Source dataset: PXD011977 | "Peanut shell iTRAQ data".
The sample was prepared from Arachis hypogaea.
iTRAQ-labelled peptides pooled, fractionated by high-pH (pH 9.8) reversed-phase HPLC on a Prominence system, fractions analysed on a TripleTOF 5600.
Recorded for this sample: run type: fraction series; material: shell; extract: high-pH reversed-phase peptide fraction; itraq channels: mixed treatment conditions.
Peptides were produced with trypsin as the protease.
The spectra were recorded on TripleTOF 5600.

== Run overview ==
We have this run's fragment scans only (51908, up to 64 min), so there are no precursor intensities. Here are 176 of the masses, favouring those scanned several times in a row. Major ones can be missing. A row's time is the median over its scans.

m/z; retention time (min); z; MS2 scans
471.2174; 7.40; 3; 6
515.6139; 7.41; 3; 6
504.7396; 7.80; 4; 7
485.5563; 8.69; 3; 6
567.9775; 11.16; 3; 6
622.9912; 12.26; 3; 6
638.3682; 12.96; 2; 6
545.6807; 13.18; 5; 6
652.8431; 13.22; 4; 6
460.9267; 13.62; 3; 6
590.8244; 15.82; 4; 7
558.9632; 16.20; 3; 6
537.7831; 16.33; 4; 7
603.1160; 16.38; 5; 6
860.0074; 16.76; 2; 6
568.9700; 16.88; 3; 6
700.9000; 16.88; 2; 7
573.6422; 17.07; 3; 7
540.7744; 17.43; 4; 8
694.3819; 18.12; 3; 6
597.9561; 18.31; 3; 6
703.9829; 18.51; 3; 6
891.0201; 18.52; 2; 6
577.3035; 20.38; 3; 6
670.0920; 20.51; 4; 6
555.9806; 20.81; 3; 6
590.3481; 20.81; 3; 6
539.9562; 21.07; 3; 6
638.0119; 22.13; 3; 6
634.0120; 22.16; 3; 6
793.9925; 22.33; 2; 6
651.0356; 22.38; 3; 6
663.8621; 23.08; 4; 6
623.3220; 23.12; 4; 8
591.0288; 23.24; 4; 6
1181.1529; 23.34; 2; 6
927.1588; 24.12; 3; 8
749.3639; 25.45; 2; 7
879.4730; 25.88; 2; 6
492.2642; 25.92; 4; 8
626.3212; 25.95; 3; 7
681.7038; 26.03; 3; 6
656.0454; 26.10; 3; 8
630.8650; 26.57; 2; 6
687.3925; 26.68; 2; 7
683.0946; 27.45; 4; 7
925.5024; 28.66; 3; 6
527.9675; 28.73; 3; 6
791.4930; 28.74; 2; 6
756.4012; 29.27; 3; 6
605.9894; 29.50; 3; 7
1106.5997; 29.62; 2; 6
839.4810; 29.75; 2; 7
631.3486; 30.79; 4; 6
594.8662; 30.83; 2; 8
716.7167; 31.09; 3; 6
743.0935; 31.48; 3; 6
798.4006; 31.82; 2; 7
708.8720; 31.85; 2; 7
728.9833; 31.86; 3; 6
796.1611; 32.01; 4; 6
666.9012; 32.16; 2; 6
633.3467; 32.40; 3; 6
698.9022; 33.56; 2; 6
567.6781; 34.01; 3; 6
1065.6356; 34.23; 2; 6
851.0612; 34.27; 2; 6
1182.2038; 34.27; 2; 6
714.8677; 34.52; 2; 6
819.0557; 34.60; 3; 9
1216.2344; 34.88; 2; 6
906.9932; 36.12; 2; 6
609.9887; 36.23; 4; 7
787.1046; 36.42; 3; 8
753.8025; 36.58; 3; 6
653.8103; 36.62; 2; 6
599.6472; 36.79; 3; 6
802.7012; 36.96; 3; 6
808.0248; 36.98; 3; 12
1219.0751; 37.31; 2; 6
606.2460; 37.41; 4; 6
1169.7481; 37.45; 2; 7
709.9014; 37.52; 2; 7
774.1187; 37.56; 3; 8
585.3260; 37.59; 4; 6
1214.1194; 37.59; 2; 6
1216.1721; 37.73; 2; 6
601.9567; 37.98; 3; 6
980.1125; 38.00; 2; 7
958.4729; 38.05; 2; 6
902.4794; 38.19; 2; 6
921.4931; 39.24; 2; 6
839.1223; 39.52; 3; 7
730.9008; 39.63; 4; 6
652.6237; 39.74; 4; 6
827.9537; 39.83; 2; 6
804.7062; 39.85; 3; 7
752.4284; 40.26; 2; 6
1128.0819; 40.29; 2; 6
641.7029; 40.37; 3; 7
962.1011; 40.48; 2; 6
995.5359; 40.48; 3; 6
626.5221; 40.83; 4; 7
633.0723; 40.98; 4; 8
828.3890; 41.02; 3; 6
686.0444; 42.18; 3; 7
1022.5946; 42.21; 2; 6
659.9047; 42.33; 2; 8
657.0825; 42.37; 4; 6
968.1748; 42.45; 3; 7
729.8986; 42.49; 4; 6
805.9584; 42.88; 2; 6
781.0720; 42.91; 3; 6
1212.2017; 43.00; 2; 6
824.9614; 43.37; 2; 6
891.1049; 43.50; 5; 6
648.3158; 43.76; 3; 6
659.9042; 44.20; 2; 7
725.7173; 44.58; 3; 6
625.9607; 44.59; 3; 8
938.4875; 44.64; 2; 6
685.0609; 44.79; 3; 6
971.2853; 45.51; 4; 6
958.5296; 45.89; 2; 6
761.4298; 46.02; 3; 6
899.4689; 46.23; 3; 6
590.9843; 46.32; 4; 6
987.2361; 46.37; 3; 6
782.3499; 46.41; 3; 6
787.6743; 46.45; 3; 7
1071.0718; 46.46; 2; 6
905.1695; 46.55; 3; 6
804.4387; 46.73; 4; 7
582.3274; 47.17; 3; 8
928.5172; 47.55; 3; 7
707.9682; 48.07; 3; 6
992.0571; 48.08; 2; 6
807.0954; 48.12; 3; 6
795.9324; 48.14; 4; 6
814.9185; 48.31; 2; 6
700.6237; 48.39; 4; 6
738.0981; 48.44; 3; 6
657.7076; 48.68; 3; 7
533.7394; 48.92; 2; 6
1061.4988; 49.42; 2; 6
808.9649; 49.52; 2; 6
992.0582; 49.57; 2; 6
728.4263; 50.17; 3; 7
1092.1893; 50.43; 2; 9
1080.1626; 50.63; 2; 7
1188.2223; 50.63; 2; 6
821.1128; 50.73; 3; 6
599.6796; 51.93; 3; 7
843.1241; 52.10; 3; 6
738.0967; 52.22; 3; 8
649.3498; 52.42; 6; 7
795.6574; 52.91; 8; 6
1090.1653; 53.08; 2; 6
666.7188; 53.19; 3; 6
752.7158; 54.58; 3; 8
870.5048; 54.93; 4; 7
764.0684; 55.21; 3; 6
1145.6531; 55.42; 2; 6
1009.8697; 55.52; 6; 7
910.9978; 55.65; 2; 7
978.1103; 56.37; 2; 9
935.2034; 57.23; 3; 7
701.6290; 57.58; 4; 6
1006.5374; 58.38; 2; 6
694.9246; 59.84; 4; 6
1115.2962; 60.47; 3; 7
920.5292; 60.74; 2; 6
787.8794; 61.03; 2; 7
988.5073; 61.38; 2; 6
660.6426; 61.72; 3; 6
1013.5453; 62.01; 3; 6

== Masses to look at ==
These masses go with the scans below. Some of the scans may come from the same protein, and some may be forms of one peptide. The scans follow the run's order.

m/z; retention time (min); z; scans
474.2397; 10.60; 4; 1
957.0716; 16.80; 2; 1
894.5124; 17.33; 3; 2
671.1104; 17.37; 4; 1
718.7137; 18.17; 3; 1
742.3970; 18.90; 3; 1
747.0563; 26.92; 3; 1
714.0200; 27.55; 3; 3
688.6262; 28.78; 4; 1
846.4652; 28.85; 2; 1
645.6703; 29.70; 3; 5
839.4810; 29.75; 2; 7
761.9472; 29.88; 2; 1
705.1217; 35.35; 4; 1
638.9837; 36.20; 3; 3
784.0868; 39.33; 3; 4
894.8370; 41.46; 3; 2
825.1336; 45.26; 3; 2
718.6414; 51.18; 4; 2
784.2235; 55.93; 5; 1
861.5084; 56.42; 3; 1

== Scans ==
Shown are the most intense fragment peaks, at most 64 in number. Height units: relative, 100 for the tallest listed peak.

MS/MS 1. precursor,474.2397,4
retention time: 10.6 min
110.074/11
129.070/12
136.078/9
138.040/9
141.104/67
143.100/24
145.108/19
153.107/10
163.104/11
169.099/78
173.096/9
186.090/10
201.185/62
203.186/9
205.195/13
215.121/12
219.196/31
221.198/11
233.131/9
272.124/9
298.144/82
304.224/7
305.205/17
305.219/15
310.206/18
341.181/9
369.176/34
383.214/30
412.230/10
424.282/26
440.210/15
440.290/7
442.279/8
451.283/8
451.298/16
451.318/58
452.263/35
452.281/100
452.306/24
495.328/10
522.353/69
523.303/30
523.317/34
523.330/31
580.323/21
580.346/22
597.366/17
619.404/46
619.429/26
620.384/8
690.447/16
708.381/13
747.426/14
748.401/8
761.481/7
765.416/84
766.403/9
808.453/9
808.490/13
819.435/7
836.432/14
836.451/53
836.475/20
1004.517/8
Top hit: no peptide assigned

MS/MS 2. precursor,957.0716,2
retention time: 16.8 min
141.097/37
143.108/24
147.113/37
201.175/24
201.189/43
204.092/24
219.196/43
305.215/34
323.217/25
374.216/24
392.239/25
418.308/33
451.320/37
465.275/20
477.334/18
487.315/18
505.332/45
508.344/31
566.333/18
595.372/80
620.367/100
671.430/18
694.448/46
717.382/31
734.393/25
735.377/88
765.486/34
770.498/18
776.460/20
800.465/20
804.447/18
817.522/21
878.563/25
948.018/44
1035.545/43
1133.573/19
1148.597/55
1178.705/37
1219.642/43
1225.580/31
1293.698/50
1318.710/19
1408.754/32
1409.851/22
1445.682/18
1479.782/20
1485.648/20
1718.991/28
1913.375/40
Top hit: [+304.2054]-VDTNTAEITRGK[+304.2054], about even, 55%; [+304.2054]-VTDNTAEITRGK[+304.2054], less likely, 5%
The order of two neighbouring residues is in doubt.
Fragment annotation for the first candidate: cleaved tag (305.215), y1 (451.320), y2 (508.344), b3 (620.367), b4-17 (717.382), b4 (734.393), y4 (765.486), y5 (878.563), b7 (1035.545), b8 (1148.597)

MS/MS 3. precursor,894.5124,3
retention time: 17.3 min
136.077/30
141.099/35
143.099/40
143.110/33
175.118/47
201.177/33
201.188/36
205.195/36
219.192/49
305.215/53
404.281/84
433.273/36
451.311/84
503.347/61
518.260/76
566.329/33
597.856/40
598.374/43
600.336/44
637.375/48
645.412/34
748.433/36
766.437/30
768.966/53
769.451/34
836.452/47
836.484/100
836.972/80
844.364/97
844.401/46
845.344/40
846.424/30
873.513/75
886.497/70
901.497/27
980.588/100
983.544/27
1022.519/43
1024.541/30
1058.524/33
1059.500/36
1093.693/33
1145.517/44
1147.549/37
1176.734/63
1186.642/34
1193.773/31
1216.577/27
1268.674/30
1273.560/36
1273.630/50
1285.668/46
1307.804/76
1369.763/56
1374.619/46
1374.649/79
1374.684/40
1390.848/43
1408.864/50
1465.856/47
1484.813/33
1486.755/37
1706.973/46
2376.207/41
Top hit: [+304.2054]-K[+304.2054]QDITITGASTLPNDEVDR, almost certain, 99%
Fragment annotation: y1 (175.118), cleaved tag (305.215), y4 (518.260), b6-18^2 (645.412), b9^2 (768.966), y7 (844.364), b3 (980.588), y9 (1058.524), b4 (1093.693), b5-18 (1176.734), y11 (1216.577), b6 (1307.804), y13 (1374.649), b7-18 (1390.848), b7 (1408.864), b8 (1465.856), b11-18 (1706.973)

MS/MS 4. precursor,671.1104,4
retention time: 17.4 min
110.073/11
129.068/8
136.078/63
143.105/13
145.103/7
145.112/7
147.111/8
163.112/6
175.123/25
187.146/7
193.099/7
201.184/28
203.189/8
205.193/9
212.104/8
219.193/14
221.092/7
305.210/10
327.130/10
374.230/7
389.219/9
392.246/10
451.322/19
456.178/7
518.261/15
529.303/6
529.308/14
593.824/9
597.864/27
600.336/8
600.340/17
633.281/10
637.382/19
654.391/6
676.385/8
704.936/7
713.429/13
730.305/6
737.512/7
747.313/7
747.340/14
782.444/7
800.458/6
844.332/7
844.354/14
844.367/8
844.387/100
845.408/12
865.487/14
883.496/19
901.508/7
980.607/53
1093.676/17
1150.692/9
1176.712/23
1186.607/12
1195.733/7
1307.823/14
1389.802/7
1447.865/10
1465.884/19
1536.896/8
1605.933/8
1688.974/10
The same neutral mass as scan 3, in a different charge state and at about the same time. Recurring here: scan 3's b3, b4, b6, b8 and y4.
Top hit: [+304.2054]-K[+304.2054]QDITITGASTLPNDEVDR, almost certain, 99%
Fragment annotation: int. PND (327.130), y3 (389.219), y4 (518.261), b5^2 (597.864), y5 (633.281), b7^2 (704.936), y6-17 (730.305), b1 (737.512), y6 (747.313), y7 (844.387), b3 (980.607), b4 (1093.676), b5-18 (1176.712), b6 (1307.823), b8-18 (1447.865), b8 (1465.884), b9 (1536.896), b10-18 (1605.933)

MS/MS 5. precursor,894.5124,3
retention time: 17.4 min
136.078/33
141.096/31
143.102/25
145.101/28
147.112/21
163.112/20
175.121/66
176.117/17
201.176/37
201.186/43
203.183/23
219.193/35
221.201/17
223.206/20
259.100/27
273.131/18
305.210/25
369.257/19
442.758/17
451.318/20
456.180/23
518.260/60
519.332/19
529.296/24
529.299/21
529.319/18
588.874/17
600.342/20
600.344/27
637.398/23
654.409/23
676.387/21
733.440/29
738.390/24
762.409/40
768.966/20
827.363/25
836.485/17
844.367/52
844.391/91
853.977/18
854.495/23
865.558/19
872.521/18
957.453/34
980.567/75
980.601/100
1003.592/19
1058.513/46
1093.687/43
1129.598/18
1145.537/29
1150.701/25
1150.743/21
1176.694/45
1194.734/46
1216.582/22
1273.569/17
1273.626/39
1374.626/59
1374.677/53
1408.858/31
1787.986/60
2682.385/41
Same precursor as scan 3 and at about the same time. Shared peaks include that scan's b4, b7, b9^2, y1, y4, y9, y11 and y13.
Top hit: [+304.2054]-K[+304.2054]QDITITGASTLPNDEVDR, almost certain, 99%
Fragment annotation: y1 (175.121), b1^2 (369.257), y4 (518.260), b5-18^2 (588.874), b6^2 (654.409), b8^2 (733.440), b9^2 (768.966), y7-17 (827.363), y7 (844.391), b11-17^2 (854.495), b2 (865.558), y8 (957.453), b3 (980.601), y9 (1058.513), b4 (1093.687), y10 (1145.537), b5 (1194.734), y11 (1216.582), y12 (1273.626), y13 (1374.626), b7 (1408.858)

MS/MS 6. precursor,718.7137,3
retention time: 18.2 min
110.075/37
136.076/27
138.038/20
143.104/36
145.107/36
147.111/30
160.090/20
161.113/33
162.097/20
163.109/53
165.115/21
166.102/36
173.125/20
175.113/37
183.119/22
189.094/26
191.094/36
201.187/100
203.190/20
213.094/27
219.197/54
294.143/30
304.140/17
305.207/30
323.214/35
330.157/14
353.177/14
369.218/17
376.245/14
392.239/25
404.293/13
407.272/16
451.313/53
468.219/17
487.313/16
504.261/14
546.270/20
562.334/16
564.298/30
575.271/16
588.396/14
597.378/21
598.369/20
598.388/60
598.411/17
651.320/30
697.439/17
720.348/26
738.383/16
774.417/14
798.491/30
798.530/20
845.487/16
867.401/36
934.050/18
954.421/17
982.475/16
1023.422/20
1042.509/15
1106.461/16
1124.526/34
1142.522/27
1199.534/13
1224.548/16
Top hit: [+304.2054]-SGDSSESSTTLTVFK[+304.2054], almost certain, 99%
Fragment annotation: b1 (392.239), y1 (451.313), b3-18 (546.270), b3 (564.298), y2 (598.388), b4 (651.320), y3 (697.439), b5-18 (720.348), y4 (798.491), b6 (867.401), b7 (954.421), b9 (1142.522)

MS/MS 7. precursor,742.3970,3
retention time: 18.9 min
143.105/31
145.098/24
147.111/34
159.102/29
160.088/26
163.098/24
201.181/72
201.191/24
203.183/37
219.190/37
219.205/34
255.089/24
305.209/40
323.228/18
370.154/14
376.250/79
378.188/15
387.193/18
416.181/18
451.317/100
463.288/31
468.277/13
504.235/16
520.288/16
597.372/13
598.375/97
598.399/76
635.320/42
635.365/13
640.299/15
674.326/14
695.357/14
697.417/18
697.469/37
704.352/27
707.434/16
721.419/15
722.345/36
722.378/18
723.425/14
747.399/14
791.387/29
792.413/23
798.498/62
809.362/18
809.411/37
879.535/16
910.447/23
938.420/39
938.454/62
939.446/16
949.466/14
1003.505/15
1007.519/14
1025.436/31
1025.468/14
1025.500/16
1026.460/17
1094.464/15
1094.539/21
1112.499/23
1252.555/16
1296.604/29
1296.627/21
Compared with scan 6, the neutral mass is about 71.05 Da heavier. The peaks in common include scan 6's y1 and y4. Shifted by that mass: that scan's b1 to 463.288 (b2 here), b7 to 1025.468 (b8 here).
Top hit: [+304.2054]-ASGDSSESSTTLTVFK[+304.2054], almost certain, 99%
Fragment annotation: b1 (376.250), y1 (451.317), b2 (463.288), b4 (635.320), y9-18^2 (635.365), b5-18 (704.352), b6-18 (791.387), y4 (798.498), a7 (910.447), b7 (938.420), b8 (1025.468), b9 (1112.499), b11-18 (1296.604)

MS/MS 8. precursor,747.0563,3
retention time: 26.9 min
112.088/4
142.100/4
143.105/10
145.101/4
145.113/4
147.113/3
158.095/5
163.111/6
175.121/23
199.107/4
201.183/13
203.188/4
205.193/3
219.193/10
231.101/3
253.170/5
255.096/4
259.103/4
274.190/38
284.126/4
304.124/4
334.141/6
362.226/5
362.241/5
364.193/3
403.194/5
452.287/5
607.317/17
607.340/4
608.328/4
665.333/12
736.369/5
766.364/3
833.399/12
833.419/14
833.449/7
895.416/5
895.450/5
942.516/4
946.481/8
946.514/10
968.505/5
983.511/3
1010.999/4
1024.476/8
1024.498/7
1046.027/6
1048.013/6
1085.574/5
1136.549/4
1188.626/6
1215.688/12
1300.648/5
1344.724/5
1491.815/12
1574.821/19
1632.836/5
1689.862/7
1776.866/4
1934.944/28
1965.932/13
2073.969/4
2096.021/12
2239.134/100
Top hit: [+304.2054]-GTSDTEELRLPEGFEVR, almost certain, 99%
Fragment annotation: imm R-17 (112.088), y1-17 (158.095), y1 (175.121), y2 (274.190), int. PEG (284.126), int. EGF (334.141), b1 (362.241), y5 (607.317), b4 (665.333), y6 (736.369), y7 (833.419), b6 (895.416), y8 (946.514), b7 (1024.476), b16-17^2 (1024.498), y9-17 (1085.574), y10 (1215.688), y11 (1344.724), y13 (1574.821), b12 (1632.836), b13 (1689.862), y15 (1776.866), b15 (1965.932)

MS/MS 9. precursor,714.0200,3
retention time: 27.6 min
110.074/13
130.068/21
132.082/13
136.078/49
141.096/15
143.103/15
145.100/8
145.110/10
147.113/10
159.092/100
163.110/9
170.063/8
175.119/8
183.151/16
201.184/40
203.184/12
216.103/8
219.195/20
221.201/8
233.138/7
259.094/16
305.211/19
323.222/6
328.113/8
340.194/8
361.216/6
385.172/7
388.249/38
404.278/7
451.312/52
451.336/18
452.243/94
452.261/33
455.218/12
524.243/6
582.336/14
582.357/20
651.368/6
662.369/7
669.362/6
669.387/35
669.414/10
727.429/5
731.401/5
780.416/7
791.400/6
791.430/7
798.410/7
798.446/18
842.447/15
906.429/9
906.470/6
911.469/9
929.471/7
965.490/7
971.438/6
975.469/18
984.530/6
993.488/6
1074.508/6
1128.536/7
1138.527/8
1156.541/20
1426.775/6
Top hit: [+304.2054]-M[+15.9949]PLEDSYWESMK[+304.2054], almost certain, 99%
Fragment annotation: imm Y (136.078), imm W (159.092), cleaved tag (305.211), y1 (451.312), b1 (452.243), y2 (582.357), y3-18 (651.368), y3 (669.387), b4-64 (727.429), y4-18 (780.416), b4 (791.430), y4 (798.446), b5 (906.470), a6 (965.490), b6-18 (975.469), y5 (984.530), b6 (993.488), b7-18 (1138.527), b7 (1156.541)

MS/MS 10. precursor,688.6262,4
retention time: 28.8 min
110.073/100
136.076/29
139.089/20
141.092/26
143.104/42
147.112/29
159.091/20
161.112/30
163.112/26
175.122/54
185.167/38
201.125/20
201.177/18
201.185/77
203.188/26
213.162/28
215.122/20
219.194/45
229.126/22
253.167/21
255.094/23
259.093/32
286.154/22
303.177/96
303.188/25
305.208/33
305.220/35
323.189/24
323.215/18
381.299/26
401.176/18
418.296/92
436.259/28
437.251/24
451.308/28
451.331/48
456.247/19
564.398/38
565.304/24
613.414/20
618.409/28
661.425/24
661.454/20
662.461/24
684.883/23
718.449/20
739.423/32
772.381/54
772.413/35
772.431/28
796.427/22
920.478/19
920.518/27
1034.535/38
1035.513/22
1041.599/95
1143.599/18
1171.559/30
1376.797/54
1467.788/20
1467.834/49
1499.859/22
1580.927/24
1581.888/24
Top hit: [+304.2054]-LVSGGSDNHLVLVDLRPSGIDGAR, highly likely, 90%
Fragment annotation: imm H (110.073), y1 (175.122), y2-17 (229.126), y3-17 (286.154), y3 (303.177), y4-17 (401.176), b1 (418.296), y9-17^2 (456.247), b4 (661.425), y13^2 (684.883), b5 (718.449), y8 (772.381), b8 (1034.535), y10 (1041.599), y14 (1467.834), y15 (1580.927)

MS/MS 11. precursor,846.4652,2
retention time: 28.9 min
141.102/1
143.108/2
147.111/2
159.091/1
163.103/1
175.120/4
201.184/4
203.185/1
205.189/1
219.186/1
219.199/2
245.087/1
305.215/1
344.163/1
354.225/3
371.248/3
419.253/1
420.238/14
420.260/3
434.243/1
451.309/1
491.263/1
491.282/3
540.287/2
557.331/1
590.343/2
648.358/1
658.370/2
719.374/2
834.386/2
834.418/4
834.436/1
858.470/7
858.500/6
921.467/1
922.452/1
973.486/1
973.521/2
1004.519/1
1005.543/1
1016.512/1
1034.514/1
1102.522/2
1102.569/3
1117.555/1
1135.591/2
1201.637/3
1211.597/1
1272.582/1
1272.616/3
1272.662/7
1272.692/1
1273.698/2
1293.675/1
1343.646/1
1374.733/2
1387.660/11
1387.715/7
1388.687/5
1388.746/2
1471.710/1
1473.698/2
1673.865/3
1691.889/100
Top hit: [+304.2054]-DAVEDSITWPVR, almost certain, 99%
Fragment annotation: imm W (159.091), y1 (175.120), cleaved tag (305.215), b1 (420.238), b2 (491.282), y4-17 (540.287), y4 (557.331), b3 (590.343), y5 (658.370), b4 (719.374), b5 (834.418), y7 (858.470), y8 (973.521), b7-18 (1016.512), b7 (1034.514), y9 (1102.569), b8-18 (1117.555), b8 (1135.591), y10 (1201.637), y11 (1272.662), precursor (1691.889)

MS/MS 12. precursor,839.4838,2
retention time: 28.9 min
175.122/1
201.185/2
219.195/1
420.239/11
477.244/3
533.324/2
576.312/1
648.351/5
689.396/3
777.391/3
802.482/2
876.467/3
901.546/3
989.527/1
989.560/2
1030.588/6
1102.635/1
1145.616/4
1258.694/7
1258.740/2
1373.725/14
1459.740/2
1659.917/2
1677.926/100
Top hit: [+304.2054]-DIDEVILVGGSTR, almost certain, 99%
Fragment annotation: y1 (175.122), b1 (420.239), y5 (477.244), b2 (533.324), y6 (576.312), b3 (648.351), y7 (689.396), b4 (777.391), y8 (802.482), b5 (876.467), y9 (901.546), b6 (989.560), y10 (1030.588), b7 (1102.635), y11 (1145.616), y12 (1258.694), b9 (1258.740), precursor (1677.926)

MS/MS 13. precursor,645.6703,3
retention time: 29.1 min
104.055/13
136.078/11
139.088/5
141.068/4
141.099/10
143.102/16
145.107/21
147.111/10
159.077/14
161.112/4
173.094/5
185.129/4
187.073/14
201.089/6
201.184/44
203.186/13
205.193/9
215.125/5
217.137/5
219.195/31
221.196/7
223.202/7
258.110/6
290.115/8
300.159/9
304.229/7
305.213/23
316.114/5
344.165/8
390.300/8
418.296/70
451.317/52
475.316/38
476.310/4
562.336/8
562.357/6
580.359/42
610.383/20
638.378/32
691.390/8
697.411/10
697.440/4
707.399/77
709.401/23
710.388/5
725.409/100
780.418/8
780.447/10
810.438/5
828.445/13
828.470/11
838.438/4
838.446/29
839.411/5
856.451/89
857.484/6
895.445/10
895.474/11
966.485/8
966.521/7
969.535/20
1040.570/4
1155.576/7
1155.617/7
Top hit: [+304.2054]-IGYSMIADAEEK[+304.2054], almost certain, 99%
Fragment annotation: imm M (104.055), int. IA (185.129), int. ADA (258.110), cleaved tag (305.213), int. DAE (316.114), a1 (390.300), b1 (418.296), y1 (451.317), b2 (475.316), y2 (580.359), a3 (610.383), b3 (638.378), y3-18 (691.390), b4-18 (707.399), y3 (709.401), b4 (725.409), b5-18 (838.446), b5 (856.451), y5 (895.474), b6 (969.535), b7 (1040.570)

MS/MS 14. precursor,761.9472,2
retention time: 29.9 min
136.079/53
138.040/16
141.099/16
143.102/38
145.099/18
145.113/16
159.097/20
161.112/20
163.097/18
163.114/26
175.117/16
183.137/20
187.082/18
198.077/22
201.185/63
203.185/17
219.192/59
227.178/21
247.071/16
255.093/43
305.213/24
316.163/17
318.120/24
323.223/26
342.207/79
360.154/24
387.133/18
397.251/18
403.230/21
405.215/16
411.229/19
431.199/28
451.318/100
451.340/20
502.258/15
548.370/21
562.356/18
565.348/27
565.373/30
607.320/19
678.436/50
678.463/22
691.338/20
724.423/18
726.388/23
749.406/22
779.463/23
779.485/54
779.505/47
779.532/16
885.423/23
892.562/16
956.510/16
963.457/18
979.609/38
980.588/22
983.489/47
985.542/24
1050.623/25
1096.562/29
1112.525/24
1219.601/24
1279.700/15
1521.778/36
Top hit: ILDMASITLNK[+304.2054], almost certain, 99%
Fragment annotation: b2 (227.178), cleaved tag (305.213), b3 (342.207), y1 (451.318), y3 (678.436), b7-18 (726.388), y4 (779.485), y5 (892.562), y6 (979.609), y9-17 (1279.700)

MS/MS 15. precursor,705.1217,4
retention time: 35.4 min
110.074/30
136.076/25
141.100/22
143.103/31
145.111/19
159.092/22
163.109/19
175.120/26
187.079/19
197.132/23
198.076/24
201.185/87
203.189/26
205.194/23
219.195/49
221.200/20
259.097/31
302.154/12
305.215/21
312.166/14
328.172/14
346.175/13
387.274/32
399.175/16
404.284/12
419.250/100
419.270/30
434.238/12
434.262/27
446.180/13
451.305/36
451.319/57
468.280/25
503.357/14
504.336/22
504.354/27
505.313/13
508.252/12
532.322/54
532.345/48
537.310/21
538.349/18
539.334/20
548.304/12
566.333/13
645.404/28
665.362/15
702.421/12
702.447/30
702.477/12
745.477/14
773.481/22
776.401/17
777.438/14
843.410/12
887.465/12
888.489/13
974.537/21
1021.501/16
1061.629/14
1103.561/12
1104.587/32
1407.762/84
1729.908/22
Top hit: [+304.2054]-NLLGAEGEPTFVNHFYWSK[+304.2054], highly likely, 90%
Fragment annotation: imm Y (136.076), imm W (159.092), cleaved tag (305.215), int. PTF (346.175), b1 (419.250), y1 (451.319), a2 (504.336), b2 (532.345), y2 (538.349), b4 (702.447), b5 (773.481), y11 (1729.908)

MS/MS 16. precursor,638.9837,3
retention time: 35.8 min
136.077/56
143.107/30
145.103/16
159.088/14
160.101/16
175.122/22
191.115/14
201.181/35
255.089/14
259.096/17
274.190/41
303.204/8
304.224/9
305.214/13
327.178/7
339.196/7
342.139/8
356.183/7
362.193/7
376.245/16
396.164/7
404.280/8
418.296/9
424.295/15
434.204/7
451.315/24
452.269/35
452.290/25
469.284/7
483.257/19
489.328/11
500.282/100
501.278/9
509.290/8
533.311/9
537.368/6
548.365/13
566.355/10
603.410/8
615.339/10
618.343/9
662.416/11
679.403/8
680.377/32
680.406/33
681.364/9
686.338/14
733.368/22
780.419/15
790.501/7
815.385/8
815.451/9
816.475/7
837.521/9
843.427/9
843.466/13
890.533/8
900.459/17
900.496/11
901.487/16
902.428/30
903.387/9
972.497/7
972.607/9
Top hit: [+304.2054]-FLDYGLSEADPEVR, almost certain, 99%
Fragment annotation: imm Y (136.077), y1 (175.122), y2 (274.190), cleaved tag (305.214), y4-17 (483.257), y4 (500.282), a2 (537.368), y6 (686.338), y7 (815.385), b4 (843.466), b5 (900.459), y8 (902.428)

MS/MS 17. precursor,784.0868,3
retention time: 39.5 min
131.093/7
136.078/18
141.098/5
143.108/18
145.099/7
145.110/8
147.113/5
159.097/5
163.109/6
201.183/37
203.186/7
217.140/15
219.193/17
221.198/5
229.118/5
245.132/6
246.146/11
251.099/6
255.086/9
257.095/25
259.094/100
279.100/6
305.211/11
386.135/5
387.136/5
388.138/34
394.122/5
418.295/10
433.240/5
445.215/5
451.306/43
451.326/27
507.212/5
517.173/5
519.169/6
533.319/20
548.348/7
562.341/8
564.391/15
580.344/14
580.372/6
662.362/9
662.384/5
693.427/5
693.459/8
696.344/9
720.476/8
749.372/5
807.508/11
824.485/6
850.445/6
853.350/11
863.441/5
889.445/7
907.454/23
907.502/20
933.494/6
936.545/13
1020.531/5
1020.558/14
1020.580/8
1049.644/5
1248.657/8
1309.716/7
Top hit: [+304.2054]-LDESTGLIDYDMLEK[+304.2054], almost certain, 99%
Fragment annotation: imm Y (136.078), cleaved tag (305.211), int. DYD (394.122), b1 (418.295), y1 (451.326), b2 (533.319), y2-18 (562.341), y2 (580.372), b3 (662.362), y4 (824.485), b5 (850.445), b6-18 (889.445), b6 (907.454), b7 (1020.558), b9 (1248.657)

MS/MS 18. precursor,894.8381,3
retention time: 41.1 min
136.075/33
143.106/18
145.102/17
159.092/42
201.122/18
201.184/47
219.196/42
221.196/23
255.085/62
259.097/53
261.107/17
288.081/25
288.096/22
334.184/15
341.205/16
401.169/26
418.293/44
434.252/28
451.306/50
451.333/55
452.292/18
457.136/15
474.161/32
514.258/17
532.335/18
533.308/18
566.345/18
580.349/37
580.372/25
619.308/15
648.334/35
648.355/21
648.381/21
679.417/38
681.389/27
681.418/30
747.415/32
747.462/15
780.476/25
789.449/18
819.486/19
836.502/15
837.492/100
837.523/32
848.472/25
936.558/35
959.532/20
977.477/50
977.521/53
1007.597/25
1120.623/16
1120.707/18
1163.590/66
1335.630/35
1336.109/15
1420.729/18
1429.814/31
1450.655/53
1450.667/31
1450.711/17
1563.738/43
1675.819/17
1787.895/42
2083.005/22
Top hit: [+304.2054]-EVDVTEWNGDILAVGVTEK[+304.2054], almost certain, 99%
Fragment annotation: imm W (159.092), y3^2 (341.205), b1 (434.252), y2 (580.372), b3 (648.355), y3 (681.418), b4 (747.415), y4 (780.476), y5-18 (819.486), y5 (837.492), b5 (848.472), y6 (936.558), y15-18^2 (959.532), b6 (977.521), y7 (1007.597), y8 (1120.707), b7 (1163.590), b12 (1675.819)

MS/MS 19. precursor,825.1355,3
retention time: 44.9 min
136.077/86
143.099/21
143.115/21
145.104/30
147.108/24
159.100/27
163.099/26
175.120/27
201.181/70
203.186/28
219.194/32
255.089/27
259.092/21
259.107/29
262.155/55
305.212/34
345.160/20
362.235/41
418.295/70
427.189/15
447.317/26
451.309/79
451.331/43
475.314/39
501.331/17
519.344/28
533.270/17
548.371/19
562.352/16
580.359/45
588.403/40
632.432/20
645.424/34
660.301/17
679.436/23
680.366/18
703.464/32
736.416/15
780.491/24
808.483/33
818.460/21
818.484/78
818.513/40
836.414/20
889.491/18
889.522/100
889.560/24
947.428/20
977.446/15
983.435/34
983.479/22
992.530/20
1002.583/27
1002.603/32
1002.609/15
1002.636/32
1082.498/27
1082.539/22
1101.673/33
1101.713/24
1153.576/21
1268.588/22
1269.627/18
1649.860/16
Top hit: [+304.2054]-LTLADALVYAC[+57.0215]NQGVEK[+304.2054], almost certain, 99%
Fragment annotation: imm Y (136.077), cleaved tag (305.212), b1 (418.295), b2-18 (501.331), b2 (519.344), y2-18 (562.352), y2 (580.359), b3 (632.432), y3 (679.436), b4 (703.464), b5 (818.484), b6 (889.522), b7 (1002.609), b8 (1101.673)

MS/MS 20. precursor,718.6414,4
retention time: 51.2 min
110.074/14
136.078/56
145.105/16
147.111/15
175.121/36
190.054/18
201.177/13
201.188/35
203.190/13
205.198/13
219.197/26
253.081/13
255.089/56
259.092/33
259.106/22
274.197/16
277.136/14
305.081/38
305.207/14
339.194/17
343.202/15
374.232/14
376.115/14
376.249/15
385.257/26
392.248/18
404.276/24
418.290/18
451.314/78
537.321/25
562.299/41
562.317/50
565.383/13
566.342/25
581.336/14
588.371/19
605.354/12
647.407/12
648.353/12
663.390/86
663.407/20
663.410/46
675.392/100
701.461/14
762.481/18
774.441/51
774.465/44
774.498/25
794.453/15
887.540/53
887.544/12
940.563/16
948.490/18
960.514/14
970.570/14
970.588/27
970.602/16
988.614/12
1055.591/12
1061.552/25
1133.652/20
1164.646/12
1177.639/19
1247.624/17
Top hit: [+304.2054]-AADLVITYLNSSSENNIVPDK[+304.2054], almost certain, 99%
Fragment annotation: imm Y (136.078), b1 (376.249), y1 (451.314), b3 (562.317), y2 (566.342), y3 (663.390), b4 (675.392), y4 (762.481), b5 (774.465), b6 (887.544), b7-18 (970.588), b7 (988.614), b8-18 (1133.652)

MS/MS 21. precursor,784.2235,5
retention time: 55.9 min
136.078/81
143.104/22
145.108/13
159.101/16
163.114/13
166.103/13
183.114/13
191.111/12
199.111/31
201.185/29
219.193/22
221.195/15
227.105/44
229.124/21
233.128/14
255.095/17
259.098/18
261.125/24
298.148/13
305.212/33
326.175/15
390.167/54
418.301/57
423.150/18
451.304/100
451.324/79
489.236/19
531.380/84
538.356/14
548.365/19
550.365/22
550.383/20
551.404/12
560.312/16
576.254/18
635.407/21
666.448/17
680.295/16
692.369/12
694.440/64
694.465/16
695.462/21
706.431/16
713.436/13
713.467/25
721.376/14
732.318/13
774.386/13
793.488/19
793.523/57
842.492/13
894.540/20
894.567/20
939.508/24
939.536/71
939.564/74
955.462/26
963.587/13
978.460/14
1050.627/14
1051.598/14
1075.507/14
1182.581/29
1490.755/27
Top hit: [+304.2054]-LLYVTSSYGSDIPYEVSSSVELNGLPEYVK[+304.2054], highly likely, 90%
Fragment annotation: imm Y (136.078), cleaved tag (305.212), int. PYE (390.167), b1 (418.301), int. YGSD (423.150), y1 (451.324), int. DIPY (489.236), b2 (531.380), y2 (550.383), a3 (666.448), b3 (694.440), y3 (713.436), b4 (793.523), y4 (842.492), b5 (894.567), y5 (939.536), b6-18 (963.587), b7-18 (1050.627), b11 (1490.755)

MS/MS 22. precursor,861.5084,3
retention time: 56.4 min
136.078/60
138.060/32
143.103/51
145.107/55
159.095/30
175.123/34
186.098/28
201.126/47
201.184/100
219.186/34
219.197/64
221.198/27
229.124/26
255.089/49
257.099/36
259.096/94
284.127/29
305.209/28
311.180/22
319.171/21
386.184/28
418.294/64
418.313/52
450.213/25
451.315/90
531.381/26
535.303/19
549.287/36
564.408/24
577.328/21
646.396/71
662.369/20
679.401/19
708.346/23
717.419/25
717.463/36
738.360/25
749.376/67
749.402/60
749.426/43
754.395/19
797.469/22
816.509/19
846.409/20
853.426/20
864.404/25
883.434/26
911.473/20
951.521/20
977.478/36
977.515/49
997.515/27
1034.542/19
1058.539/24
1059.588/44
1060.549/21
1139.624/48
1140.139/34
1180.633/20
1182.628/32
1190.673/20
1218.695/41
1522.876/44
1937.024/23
Top hit: [+304.2054]-LLDAVEDLK[+304.2054]LDSIVMGSR, almost certain, 99%
Fragment annotation: y3 (319.171), b1 (418.294), y4 (450.213), b2 (531.381), y5 (549.287), b3 (646.396), y6 (662.369), y7 (749.402), b5 (816.509), y8-18 (846.409), y9 (977.515), y11 (1522.876)

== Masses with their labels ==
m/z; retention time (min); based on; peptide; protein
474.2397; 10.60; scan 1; no label; -
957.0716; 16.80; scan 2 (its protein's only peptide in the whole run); [+304.2054]-VDTNTAEITRGK[+304.2054] (uncertain); CCHC-type domain-containing protein (A0A444WV62), if the peptide is right (rests on one peptide)
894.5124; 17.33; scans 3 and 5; [+304.2054]-K[+304.2054]QDITITGASTLPNDEVDR; Uncharacterized protein (A0A444ZC42)
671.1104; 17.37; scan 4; [+304.2054]-K[+304.2054]QDITITGASTLPNDEVDR; Uncharacterized protein (A0A444ZC42)
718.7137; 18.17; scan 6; [+304.2054]-SGDSSESSTTLTVFK[+304.2054]; TATA element modulatory factor 1 TATA binding domain-containing protein (A0A445BQ01)
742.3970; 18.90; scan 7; [+304.2054]-ASGDSSESSTTLTVFK[+304.2054]; TATA element modulatory factor 1 TATA binding domain-containing protein (A0A445BQ01)
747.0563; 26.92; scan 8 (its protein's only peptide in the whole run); [+304.2054]-GTSDTEELRLPEGFEVR; Glycosyltransferase (A0A444ZVQ8) (rests on one peptide)
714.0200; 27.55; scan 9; [+304.2054]-M[+15.9949]PLEDSYWESMK[+304.2054]; Cytosol aminopeptidase domain-containing protein (A0A445EN18)
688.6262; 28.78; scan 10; [+304.2054]-LVSGGSDNHLVLVDLRPSGIDGAR; Serine hydroxymethyltransferase (A0A444ZP19)
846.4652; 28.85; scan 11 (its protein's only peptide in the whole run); [+304.2054]-DAVEDSITWPVR; Synaptotagmin (A0A445EMS9) (rests on one peptide)
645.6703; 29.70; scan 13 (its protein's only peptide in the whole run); [+304.2054]-IGYSMIADAEEK[+304.2054]; Cysteine synthase (A0A445D7C3) (rests on one peptide)
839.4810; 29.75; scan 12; [+304.2054]-DIDEVILVGGSTR; Uncharacterized protein (A0A444ZC42)
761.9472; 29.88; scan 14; ILDMASITLNK[+304.2054]; Serine hydroxymethyltransferase (A0A444ZP19)
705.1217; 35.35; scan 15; [+304.2054]-NLLGAEGEPTFVNHFYWSK[+304.2054]; Protoporphyrinogen oxidase (A0A444YSV7)
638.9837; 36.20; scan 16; [+304.2054]-FLDYGLSEADPEVR; Serine hydroxymethyltransferase (A0A444ZP19)
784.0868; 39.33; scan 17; [+304.2054]-LDESTGLIDYDMLEK[+304.2054]; Serine hydroxymethyltransferase (A0A444ZP19)
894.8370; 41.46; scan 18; [+304.2054]-EVDVTEWNGDILAVGVTEK[+304.2054]; Cytosol aminopeptidase domain-containing protein (A0A445EN18)
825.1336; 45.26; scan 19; [+304.2054]-LTLADALVYAC[+57.0215]NQGVEK[+304.2054]; Cytosol aminopeptidase domain-containing protein (A0A445EN18)
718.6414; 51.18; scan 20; [+304.2054]-AADLVITYLNSSSENNIVPDK[+304.2054]; Protoporphyrinogen oxidase (A0A444YSV7)
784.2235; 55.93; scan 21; [+304.2054]-LLYVTSSYGSDIPYEVSSSVELNGLPEYVK[+304.2054]; Agglutinin (A0A444XSM6)
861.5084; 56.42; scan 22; [+304.2054]-LLDAVEDLK[+304.2054]LDSIVMGSR; UspA domain-containing protein (A0A445AJS0)

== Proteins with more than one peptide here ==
- Scans 3, 4, 5 and 12: 2 peptides of Uncharacterized protein (Ahy_B04g069270, A0A444ZC42). These scans cover residues 395-407 and 558-576 of its 842 residues.
- Scans 6 and 7: 2 peptides of TATA element modulatory factor 1 TATA binding domain-containing protein (Ahy_A09g046483, A0A445BQ01). These scans cover residues 46-61 of its 1306 residues.
- Scans 9, 18 and 19: 3 peptides of Cytosol aminopeptidase domain-containing protein (Ahy_A01g001368, A0A445EN18). These scans cover residues 77-95, 433-449 and 496-507 of its 576 residues.
- Scans 10, 14, 16 and 17: 4 peptides of Serine hydroxymethyltransferase (Ahy_B04g072808, A0A444ZP19). These scans cover residues 78-91, 231-245, 397-420 and 424-434 of its 529 residues.
- Scans 15 and 20: 2 peptides of Protoporphyrinogen oxidase (Ahy_B06g084835, A0A444YSV7). These scans cover residues 433-451 and 499-519 of its 519 residues.